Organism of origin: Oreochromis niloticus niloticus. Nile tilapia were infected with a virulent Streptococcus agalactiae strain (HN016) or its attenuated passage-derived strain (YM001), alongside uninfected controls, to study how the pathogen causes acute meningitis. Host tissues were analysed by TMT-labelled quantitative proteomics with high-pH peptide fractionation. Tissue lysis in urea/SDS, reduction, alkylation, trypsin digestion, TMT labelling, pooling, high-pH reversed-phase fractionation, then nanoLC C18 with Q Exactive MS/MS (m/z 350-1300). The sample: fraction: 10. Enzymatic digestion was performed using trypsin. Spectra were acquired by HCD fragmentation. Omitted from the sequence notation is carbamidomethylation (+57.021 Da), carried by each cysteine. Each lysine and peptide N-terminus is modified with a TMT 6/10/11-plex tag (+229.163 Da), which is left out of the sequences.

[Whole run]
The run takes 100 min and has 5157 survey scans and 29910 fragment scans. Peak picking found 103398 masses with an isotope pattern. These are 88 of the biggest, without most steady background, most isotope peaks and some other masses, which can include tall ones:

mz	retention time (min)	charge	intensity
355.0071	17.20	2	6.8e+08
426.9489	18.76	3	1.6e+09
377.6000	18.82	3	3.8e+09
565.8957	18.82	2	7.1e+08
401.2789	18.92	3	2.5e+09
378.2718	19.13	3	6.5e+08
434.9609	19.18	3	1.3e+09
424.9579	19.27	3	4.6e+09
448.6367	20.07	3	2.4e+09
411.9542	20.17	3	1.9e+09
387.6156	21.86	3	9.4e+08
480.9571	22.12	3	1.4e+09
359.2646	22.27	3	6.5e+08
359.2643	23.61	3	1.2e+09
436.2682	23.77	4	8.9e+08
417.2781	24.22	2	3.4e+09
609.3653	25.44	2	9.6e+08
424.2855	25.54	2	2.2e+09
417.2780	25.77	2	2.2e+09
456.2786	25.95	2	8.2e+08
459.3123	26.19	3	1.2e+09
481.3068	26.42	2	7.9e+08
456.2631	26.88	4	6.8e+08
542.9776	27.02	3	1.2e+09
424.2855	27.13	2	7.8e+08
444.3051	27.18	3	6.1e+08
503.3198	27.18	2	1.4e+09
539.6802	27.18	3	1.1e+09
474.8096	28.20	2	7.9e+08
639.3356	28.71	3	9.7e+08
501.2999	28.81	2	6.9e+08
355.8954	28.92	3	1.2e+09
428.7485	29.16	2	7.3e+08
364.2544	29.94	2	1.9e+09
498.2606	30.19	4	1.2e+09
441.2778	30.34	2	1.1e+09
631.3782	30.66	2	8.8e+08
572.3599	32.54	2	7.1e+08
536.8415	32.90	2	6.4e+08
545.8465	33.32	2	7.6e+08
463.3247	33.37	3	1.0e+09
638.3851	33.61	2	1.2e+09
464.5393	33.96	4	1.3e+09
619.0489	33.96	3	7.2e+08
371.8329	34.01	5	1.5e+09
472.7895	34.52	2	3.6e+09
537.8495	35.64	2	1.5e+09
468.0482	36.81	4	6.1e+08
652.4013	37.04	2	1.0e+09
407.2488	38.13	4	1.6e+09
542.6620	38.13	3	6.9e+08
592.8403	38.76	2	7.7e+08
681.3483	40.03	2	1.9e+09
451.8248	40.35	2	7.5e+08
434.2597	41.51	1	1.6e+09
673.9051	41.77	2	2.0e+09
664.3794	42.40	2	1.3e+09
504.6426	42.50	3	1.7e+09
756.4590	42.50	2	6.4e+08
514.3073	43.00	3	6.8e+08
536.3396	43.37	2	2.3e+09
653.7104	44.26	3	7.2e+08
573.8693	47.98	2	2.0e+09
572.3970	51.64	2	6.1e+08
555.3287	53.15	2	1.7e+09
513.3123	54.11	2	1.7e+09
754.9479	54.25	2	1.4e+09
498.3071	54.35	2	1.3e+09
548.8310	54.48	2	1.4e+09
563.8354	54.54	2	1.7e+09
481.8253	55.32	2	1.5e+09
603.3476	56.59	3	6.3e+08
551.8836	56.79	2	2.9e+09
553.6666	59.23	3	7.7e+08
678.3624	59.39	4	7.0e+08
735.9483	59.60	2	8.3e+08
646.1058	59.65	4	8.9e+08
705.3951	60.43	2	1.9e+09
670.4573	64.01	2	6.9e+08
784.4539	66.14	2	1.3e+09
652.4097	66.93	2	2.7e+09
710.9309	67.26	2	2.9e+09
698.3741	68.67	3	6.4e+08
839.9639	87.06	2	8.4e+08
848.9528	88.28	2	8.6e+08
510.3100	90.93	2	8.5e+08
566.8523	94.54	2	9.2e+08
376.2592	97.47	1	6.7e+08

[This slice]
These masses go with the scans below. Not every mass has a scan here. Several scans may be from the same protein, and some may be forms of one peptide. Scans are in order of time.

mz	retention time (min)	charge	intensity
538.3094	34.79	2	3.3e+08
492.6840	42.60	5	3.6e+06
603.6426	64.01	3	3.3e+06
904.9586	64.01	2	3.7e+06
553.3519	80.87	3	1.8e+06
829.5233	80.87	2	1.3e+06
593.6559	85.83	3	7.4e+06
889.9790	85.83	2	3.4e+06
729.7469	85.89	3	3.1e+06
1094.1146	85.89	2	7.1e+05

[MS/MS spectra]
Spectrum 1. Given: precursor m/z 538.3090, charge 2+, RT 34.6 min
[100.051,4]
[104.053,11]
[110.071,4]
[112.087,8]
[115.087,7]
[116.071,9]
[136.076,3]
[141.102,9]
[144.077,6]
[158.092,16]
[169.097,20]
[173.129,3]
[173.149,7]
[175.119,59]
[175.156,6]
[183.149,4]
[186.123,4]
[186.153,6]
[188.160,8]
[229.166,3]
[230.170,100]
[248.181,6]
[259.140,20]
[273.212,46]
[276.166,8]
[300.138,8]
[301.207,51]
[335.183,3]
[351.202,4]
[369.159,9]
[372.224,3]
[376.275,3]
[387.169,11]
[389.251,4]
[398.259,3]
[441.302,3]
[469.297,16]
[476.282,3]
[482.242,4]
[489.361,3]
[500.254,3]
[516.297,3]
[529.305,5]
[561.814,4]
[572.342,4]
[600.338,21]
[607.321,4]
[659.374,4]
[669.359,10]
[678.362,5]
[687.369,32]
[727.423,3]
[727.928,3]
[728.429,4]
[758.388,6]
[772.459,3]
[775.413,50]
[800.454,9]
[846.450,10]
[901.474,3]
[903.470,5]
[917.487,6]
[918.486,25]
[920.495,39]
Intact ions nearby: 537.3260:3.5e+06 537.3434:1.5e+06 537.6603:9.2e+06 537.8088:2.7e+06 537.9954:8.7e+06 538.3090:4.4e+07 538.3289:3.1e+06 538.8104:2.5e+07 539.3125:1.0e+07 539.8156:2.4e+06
Fragment assignments: {"Imm-M": 104.053, "Imm-R-NH3": 112.087, "int PA-CO": 141.102, "y1-NH3": 158.092, "int PA": 169.097, "y1": 175.119, "cleaved tag": 230.170, "y2-NH3": 259.140, "a1": 273.212, "y2": 276.166, "int PAM": 300.138, "b1": 301.207, "y3-NH3": 372.224, "int PAMS": 387.169, "y3": 389.251, "b2": 398.259, "a3": 441.302, "b3": 469.297, "y4": 476.282, "int PAMSI": 500.254, "precursor-H2O^2+": 529.305, "a4": 572.342, "b4": 600.338, "y5": 607.321, "a5": 659.374, "b5-H2O": 669.359, "y6": 678.362, "b5": 687.369, "y7-NH3": 758.388, "a6": 772.459, "y7": 775.413, "b6": 800.454}
Peptide call: APAMSITR (prob. 0.99)
From: Keratin 18a, tandem duplicate 1 (krt18a.1, I3JRH6) (or a close relative)

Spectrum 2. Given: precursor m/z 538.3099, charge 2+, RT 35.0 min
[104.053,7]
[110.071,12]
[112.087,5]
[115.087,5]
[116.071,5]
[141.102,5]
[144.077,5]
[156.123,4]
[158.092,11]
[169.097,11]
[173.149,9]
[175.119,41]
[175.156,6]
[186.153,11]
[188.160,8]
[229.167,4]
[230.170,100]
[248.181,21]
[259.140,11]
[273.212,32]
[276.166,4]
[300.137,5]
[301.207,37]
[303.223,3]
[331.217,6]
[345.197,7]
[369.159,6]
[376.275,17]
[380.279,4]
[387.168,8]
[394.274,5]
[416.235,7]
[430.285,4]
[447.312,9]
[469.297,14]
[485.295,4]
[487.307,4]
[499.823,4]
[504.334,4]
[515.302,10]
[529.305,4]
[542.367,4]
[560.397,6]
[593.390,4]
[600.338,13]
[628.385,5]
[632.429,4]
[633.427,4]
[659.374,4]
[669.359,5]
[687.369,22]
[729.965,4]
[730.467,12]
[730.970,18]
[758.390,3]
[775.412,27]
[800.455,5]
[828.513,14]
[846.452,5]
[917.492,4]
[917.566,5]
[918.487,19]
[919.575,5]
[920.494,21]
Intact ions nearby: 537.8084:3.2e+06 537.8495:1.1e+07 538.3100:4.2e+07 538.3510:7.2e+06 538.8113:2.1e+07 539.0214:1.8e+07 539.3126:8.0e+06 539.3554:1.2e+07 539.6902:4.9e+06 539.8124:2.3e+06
Same precursor as scan 1 and at about the same time. Recurring here: that scan's b1, b3, b4, b5, b6, y1, y2 and y7.
Fragment assignments: {"Imm-M": 104.053, "Imm-R-NH3": 112.087, "y1-NH3": 158.092, "y1": 175.119, "cleaved tag": 230.170, "y2-NH3": 259.140, "a1": 273.212, "y2": 276.166, "int PAM": 300.137, "b1": 301.207, "int PAMS": 387.168, "b3": 469.297, "precursor-H2O^2+": 529.305, "b4": 600.338, "a5": 659.374, "b5-H2O": 669.359, "b5": 687.369, "y7-NH3": 758.390, "y7": 775.412, "b6": 800.455}
Peptide call: APAMSITR (prob. 0.99)
From: Keratin 18a, tandem duplicate 1 (krt18a.1, I3JRH6) (or a close relative)

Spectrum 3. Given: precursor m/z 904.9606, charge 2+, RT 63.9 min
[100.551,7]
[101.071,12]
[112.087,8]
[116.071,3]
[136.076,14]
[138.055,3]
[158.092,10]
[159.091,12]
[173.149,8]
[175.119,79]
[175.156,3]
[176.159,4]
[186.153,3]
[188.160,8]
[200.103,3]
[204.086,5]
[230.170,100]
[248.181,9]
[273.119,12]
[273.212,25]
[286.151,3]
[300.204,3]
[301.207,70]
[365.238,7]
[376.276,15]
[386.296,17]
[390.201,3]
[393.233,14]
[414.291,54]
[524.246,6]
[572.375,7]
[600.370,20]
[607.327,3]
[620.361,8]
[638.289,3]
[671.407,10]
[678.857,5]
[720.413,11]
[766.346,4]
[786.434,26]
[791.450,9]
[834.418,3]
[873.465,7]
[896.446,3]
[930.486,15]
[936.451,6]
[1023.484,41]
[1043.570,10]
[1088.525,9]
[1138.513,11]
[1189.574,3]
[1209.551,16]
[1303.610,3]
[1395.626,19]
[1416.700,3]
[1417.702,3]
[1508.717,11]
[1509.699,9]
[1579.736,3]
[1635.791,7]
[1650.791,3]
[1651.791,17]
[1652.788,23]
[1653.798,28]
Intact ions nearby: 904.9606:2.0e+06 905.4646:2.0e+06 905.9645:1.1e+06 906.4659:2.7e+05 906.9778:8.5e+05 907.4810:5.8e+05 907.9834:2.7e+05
Fragment assignments: {"Imm-Q": 101.071, "Imm-R-NH3": 112.087, "Imm-Y": 136.076, "y1-NH3": 158.092, "Imm-W": 159.091, "y1": 175.119, "cleaved tag": 230.170, "y2-NH3": 273.119, "a1": 273.212, "b1": 301.207, "a2": 386.296, "b2": 414.291, "y4": 524.246, "a3": 572.375, "b3": 600.370, "y5": 638.289, "b4": 671.407, "y6": 766.346, "b5": 786.434, "b6": 873.465, "precursor-NH3^2+": 896.446, "b7": 930.486, "y8": 936.451, "y9": 1023.484, "b8": 1043.570, "y10": 1138.513, "y11": 1209.551, "y12": 1395.626, "y13": 1508.717}
Peptide call: ALWADSGIQNAYDR (prob. 0.99)
From: G protein subunit alpha 13 (GNA13, I3JMI6)

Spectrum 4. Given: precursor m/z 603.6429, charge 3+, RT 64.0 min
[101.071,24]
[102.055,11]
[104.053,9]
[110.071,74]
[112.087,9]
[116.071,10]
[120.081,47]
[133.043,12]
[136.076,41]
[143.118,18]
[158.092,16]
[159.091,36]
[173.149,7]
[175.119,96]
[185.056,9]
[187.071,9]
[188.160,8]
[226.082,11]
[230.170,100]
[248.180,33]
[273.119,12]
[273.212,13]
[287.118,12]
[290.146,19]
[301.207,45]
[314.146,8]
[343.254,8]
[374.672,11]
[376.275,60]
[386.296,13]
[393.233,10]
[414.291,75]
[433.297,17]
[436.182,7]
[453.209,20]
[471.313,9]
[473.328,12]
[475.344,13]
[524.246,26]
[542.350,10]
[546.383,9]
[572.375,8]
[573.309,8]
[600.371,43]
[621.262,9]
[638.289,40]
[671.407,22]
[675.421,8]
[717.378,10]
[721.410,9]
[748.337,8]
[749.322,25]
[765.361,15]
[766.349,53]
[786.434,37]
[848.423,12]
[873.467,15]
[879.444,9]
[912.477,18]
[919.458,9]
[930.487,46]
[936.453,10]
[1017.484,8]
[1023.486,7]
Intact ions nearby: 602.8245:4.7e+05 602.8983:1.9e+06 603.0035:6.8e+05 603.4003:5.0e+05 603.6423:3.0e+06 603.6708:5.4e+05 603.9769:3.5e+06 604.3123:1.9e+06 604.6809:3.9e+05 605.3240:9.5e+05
The same neutral mass as scan 3, at another charge and at about the same time. Shared peaks include scan 3's b6, b7, y1, y4, y5, y6, y8 and y9.
Fragment assignments: {"Imm-Q": 101.071, "Imm-R-NH3": 112.087, "Imm-Y": 136.076, "y1-NH3": 158.092, "Imm-W": 159.091, "y1": 175.119, "int AD": 187.071, "cleaved tag": 230.170, "y2-NH3": 273.119, "a1": 273.212, "y2": 290.146, "b1": 301.207, "int QNA": 314.146, "y6-H2O^2+": 374.672, "a2": 386.296, "b2": 414.291, "y3-NH3": 436.182, "y3": 453.209, "y4": 524.246, "a3": 572.375, "b3": 600.371, "y5-NH3": 621.262, "y5": 638.289, "b4": 671.407, "y6-H2O": 748.337, "y6-NH3": 749.322, "y6": 766.349, "b5": 786.434, "b6": 873.467, "b7-H2O": 912.477, "b7": 930.487, "y8": 936.453, "y9": 1023.486}
Peptide call: ALWADSGIQNAYDR (prob. 0.99)
From: G protein subunit alpha 13 (GNA13, I3JMI6)

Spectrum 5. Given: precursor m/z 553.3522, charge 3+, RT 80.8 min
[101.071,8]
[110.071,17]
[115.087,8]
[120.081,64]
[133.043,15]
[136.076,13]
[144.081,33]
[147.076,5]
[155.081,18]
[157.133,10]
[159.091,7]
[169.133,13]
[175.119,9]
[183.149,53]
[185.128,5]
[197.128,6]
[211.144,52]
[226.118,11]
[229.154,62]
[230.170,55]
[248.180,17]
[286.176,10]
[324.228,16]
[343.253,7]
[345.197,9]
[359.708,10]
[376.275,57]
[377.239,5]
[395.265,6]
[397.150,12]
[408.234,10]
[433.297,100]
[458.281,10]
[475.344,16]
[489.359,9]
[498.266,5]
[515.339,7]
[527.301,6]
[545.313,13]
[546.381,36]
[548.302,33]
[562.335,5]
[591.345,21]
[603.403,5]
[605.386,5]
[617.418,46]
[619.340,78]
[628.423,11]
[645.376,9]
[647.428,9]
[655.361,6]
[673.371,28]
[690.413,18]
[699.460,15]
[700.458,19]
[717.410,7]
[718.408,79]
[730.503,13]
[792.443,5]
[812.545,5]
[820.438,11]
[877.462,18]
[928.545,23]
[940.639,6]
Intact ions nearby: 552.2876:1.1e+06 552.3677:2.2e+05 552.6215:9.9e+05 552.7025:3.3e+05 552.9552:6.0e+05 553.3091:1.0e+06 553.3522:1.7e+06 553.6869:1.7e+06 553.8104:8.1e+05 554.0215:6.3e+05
Fragment assignments: {"Imm-F": 120.081, "int IA-CO": 157.133, "int VP-CO": 169.133, "int PL-CO": 183.149, "int IA": 185.128, "int VP": 197.128, "int PL": 211.144, "cleaved tag": 230.170, "int PLI": 324.228, "y1": 376.275, "b1": 377.239, "int PLIA": 395.265, "y2": 433.297, "y3": 546.381, "b3": 548.302, "a4": 591.345, "y4": 617.418, "b4": 619.340, "a5": 690.413, "b5": 718.408, "y5": 730.503, "b7": 928.545, "y7": 940.639}
Peptide call: FGNAVPLIALGK (prob. 0.99)
From: NADH dehydrogenase [ubiquinone] 1 alpha subcomplex subunit 9, mitochondrial (NDUFA9, A0A669DKW5)

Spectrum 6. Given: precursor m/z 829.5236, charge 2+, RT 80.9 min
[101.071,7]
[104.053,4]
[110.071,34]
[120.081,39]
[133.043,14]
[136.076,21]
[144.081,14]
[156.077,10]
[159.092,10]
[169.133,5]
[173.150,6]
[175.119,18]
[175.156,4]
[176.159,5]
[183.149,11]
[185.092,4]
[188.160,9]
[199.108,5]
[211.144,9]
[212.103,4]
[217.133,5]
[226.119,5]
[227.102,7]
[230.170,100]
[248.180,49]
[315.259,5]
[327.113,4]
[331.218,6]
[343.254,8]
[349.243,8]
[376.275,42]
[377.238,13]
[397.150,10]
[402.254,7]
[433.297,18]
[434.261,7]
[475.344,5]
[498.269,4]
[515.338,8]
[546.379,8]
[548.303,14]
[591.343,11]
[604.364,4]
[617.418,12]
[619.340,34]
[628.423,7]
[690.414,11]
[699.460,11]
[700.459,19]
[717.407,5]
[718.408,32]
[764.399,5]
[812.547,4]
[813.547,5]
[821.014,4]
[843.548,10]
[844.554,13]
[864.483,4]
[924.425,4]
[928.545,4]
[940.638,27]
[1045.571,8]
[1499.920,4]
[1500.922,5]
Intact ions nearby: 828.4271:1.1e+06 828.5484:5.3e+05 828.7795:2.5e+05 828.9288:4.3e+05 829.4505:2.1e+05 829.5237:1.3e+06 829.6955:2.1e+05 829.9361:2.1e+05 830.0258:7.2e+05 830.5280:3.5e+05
The same neutral mass as scan 5, in a different charge state and at about the same time. Recurring here: scan 5's b4, b5, b7, y1, y2, y3, y4 and y7.
Fragment assignments: {"Imm-F": 120.081, "cleaved tag": 230.170, "a1": 349.243, "y1": 376.275, "b1": 377.238, "y2": 433.297, "b2": 434.261, "y3": 546.379, "b3": 548.303, "a4": 591.343, "y4": 617.418, "b4": 619.340, "a5": 690.414, "b5": 718.408, "precursor-NH3^2+": 821.014, "b7": 928.545, "y7": 940.638}
Peptide call: FGNAVPLIALGK (prob. 0.99)
From: NADH dehydrogenase [ubiquinone] 1 alpha subcomplex subunit 9, mitochondrial (NDUFA9, A0A669DKW5)

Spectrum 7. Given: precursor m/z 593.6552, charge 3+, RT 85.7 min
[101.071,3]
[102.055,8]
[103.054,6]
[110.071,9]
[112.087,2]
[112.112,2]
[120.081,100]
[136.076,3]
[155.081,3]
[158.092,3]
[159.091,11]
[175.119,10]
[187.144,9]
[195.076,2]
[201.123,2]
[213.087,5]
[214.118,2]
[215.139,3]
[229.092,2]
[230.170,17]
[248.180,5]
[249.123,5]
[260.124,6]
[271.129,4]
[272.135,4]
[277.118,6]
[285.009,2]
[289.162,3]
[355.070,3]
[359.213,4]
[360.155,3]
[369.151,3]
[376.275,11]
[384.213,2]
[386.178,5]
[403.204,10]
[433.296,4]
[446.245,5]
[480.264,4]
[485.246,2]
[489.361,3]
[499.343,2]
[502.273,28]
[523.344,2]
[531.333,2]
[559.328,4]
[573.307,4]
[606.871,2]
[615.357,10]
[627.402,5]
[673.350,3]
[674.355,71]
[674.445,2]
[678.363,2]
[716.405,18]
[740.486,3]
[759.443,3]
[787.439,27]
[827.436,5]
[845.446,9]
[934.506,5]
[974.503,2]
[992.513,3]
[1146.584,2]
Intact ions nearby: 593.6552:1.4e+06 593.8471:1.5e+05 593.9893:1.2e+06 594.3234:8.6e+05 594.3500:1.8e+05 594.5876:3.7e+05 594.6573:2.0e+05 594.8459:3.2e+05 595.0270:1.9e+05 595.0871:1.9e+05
Fragment assignments: {"Imm-E": 102.055, "Imm-R-NH3": 112.087, "Imm-F": 120.081, "y1-NH3": 158.092, "y1": 175.119, "int TI-CO": 187.144, "int SL": 201.123, "int VN": 214.118, "int TI": 215.139, "int NN": 229.092, "cleaved tag": 230.170, "int FE-CO": 249.123, "y2-NH3": 272.135, "int FE": 277.118, "y2": 289.162, "b1": 359.213, "y3-NH3": 386.178, "y3": 403.204, "b2": 446.245, "y4-NH3": 485.246, "y4": 502.273, "a3": 531.333, "b3": 559.328, "y5": 615.357, "b4": 674.355, "y6": 716.405, "a5": 759.443, "b5": 787.439, "y7-H2O": 827.436, "y7": 845.446, "b6": 934.506, "y8-H2O": 974.503, "y8": 992.513, "b8-H2O": 1146.584}
Peptide call: ESLDIFETIVNNR (prob. 0.99)
From: G protein subunit alpha 13 (GNA13, I3JMI6)

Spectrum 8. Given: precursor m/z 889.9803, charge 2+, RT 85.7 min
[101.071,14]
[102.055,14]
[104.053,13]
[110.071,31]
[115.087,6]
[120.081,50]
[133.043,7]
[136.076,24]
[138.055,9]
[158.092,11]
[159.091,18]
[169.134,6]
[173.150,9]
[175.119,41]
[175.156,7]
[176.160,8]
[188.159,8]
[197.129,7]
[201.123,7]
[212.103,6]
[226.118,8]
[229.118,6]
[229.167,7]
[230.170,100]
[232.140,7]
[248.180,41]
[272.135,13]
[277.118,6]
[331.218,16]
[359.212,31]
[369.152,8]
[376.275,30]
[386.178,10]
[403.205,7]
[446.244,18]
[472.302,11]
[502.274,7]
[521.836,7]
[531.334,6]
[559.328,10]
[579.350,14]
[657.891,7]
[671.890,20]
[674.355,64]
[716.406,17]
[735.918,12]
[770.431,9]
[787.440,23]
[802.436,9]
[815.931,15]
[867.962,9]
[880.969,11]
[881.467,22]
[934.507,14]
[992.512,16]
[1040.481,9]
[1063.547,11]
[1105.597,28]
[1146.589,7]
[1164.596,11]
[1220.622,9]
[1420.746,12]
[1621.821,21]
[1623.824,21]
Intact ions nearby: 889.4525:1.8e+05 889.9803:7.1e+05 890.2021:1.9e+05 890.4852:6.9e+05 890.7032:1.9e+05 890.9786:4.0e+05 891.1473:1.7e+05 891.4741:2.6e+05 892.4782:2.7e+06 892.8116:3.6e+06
The same neutral mass as scan 7, in a different charge state and at about the same time. Recurring here: scan 7's b4, b5, b6, y1, y3, y4, y6 and y8.
Fragment assignments: {"Imm-E": 102.055, "Imm-F": 120.081, "y1-NH3": 158.092, "y1": 175.119, "int SL": 201.123, "int LD": 229.118, "cleaved tag": 230.170, "y2-NH3": 272.135, "int FE": 277.118, "a1": 331.218, "b1": 359.212, "y3-NH3": 386.178, "y3": 403.205, "b2": 446.244, "y4": 502.274, "a3": 531.334, "b3": 559.328, "b4": 674.355, "y6": 716.406, "b5": 787.440, "precursor-H2O^2+": 880.969, "precursor-NH3^2+": 881.467, "b6": 934.507, "y8": 992.512, "b7": 1063.547, "y9": 1105.597, "b8-H2O": 1146.589, "b8": 1164.596, "y10": 1220.622, "y12": 1420.746}
Peptide call: ESLDIFETIVNNR (prob. 0.99)
From: G protein subunit alpha 13 (GNA13, I3JMI6)

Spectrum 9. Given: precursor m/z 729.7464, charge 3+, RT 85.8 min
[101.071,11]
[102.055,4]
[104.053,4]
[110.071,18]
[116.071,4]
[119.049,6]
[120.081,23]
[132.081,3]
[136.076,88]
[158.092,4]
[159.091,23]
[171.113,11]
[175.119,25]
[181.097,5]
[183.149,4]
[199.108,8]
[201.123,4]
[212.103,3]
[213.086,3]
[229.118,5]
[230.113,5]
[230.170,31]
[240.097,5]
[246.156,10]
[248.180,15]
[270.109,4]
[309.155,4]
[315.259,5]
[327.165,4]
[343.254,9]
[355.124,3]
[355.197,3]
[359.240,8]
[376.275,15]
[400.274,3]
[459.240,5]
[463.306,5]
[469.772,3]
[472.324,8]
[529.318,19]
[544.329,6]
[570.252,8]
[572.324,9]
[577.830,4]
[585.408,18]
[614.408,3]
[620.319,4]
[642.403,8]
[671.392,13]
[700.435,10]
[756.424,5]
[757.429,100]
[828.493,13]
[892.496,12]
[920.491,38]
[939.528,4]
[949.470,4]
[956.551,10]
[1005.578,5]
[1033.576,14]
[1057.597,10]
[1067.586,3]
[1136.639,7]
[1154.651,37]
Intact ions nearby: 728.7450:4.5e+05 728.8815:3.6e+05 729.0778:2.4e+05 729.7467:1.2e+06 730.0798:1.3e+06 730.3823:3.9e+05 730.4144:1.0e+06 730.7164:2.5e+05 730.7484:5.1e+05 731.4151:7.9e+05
Fragment assignments: {"Imm-Q": 101.071, "Imm-E": 102.055, "Imm-Y": 136.076, "y1-NH3": 158.092, "int PT-CO": 171.113, "y1": 175.119, "int PT-H2O": 181.097, "int PT": 199.108, "int LD-CO": 201.123, "int TQ-H2O": 212.103, "int LD": 229.118, "int TQ": 230.113, "cleaved tag": 230.170, "y2": 246.156, "int PTQ-H2O": 309.155, "a1": 315.259, "int PTQ": 327.165, "b1": 343.254, "y3": 359.240, "b2": 400.274, "y8-H2O^2+": 469.772, "y4": 472.324, "b3": 529.318, "int PTQQD": 570.252, "y10^2+": 577.830, "y5": 585.408, "a4": 614.408, "b4": 642.403, "y6": 700.435, "b5": 757.429, "y7": 828.493, "a6": 892.496, "b6": 920.491, "y8-NH3": 939.528, "y8": 956.551, "a7": 1005.578, "b7": 1033.576, "y9": 1057.597, "y10-H2O": 1136.639, "y10": 1154.651}
Peptide call: LGELDYLPTQQDILLAR (prob. 0.99)
From: G protein subunit alpha 13 (GNA13, I3JMI6)

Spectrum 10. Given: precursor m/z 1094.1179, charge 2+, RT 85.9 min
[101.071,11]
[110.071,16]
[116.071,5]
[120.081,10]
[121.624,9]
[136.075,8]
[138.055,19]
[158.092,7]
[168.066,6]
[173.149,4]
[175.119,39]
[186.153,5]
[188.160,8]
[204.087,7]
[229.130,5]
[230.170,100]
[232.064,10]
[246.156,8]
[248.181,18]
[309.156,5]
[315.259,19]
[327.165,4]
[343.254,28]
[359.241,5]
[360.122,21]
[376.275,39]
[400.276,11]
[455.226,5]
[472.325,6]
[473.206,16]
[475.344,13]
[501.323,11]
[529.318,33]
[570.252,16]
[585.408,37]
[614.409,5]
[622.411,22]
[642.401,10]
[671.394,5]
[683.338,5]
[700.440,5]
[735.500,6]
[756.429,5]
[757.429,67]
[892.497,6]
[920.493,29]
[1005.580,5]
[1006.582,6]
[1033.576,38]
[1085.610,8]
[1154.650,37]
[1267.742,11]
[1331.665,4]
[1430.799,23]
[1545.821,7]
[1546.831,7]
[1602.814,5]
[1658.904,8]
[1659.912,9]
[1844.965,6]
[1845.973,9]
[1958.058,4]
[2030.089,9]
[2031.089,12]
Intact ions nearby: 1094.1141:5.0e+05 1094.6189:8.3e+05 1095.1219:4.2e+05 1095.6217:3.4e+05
The same neutral mass as scan 9, in a different charge state and at about the same time. The peaks in common include that scan's b7, y1, y2, y3, y4, y5, y6 and y10.
Fragment assignments: {"Imm-Q": 101.071, "Imm-Y": 136.075, "y1-NH3": 158.092, "y1": 175.119, "y2-NH3": 229.130, "cleaved tag": 230.170, "y2": 246.156, "int PTQ-H2O": 309.156, "a1": 315.259, "int PTQ": 327.165, "b1": 343.254, "y3": 359.241, "b2": 400.276, "int PTQQ": 455.226, "y4": 472.325, "a3": 501.323, "b3": 529.318, "int PTQQD": 570.252, "y5": 585.408, "a4": 614.409, "b4": 642.401, "int PTQQDI": 683.338, "y6": 700.440, "b5": 757.429, "a6": 892.497, "b6": 920.493, "a7": 1005.580, "a7 M+1": 1006.582, "b7": 1033.576, "precursor-NH3^2+": 1085.610, "y10": 1154.650, "y11": 1267.742, "y12": 1430.799, "y13": 1545.821, "y13 M+1": 1546.831, "b12": 1602.814, "y14": 1658.904, "y14 M+1": 1659.912, "y16": 1844.965, "y16 M+1": 1845.973}
Peptide call: LGELDYLPTQQDILLAR (prob. 0.99)
From: G protein subunit alpha 13 (GNA13, I3JMI6)

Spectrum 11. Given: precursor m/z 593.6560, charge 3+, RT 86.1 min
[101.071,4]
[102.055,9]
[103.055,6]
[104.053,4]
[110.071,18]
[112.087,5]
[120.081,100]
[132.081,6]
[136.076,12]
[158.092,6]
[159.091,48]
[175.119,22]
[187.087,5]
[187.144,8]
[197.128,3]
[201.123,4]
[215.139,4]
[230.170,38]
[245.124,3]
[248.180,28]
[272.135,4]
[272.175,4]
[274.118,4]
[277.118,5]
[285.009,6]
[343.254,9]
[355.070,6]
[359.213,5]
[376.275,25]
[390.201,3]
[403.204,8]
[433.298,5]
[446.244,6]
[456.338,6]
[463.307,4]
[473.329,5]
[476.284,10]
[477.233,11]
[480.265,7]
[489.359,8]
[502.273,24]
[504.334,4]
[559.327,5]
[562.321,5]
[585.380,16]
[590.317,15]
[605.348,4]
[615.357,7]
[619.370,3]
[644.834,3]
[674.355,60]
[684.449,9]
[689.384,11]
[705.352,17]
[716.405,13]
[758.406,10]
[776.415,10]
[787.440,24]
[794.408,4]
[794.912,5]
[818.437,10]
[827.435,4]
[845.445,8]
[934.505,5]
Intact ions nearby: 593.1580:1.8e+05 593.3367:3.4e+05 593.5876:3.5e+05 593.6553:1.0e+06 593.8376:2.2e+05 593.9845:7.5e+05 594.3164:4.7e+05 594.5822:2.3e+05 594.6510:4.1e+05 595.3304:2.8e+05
Same neutral mass as scan 8, in a different charge state and at about the same time. Recurring here: that scan's b3, b4, b5, b6, y1, y3, y4 and y6.
Fragment assignments: {"Imm-E": 102.055, "Imm-R-NH3": 112.087, "Imm-F": 120.081, "y1-NH3": 158.092, "y1": 175.119, "int TI-CO": 187.144, "int TI-H2O": 197.128, "int SL": 201.123, "int TI": 215.139, "cleaved tag": 230.170, "y2-NH3": 272.135, "int FE": 277.118, "b1": 359.213, "int IFE": 390.201, "y3": 403.204, "b2": 446.244, "y4": 502.273, "b3": 559.327, "y5": 615.357, "b4": 674.355, "y6": 716.405, "b5": 787.440, "y7-H2O": 827.435, "y7": 845.445, "b6": 934.505}
Peptide call: ESLDIFETIVNNR (prob. 0.99)
From: G protein subunit alpha 13 (GNA13, I3JMI6)

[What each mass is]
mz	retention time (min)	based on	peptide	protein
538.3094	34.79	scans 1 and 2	APAMSITR	krt18a.1 (or a close relative)
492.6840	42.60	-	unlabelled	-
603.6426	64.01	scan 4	ALWADSGIQNAYDR	GNA13
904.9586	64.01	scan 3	ALWADSGIQNAYDR	GNA13
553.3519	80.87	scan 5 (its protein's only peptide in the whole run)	FGNAVPLIALGK	NDUFA9 (rests on one peptide)
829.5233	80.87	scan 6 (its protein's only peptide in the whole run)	FGNAVPLIALGK	NDUFA9 (rests on one peptide)
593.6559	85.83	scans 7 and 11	ESLDIFETIVNNR	GNA13
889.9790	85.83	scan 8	ESLDIFETIVNNR	GNA13
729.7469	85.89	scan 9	LGELDYLPTQQDILLAR	GNA13
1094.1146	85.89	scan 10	LGELDYLPTQQDILLAR	GNA13

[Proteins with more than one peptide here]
- Scans 3, 4, 7, 8, 9, 10 and 11: 3 peptides of G protein subunit alpha 13 (GNA13, I3JMI6). These scans cover residues 187-200, 220-236 and 303-315 of its 413 residues.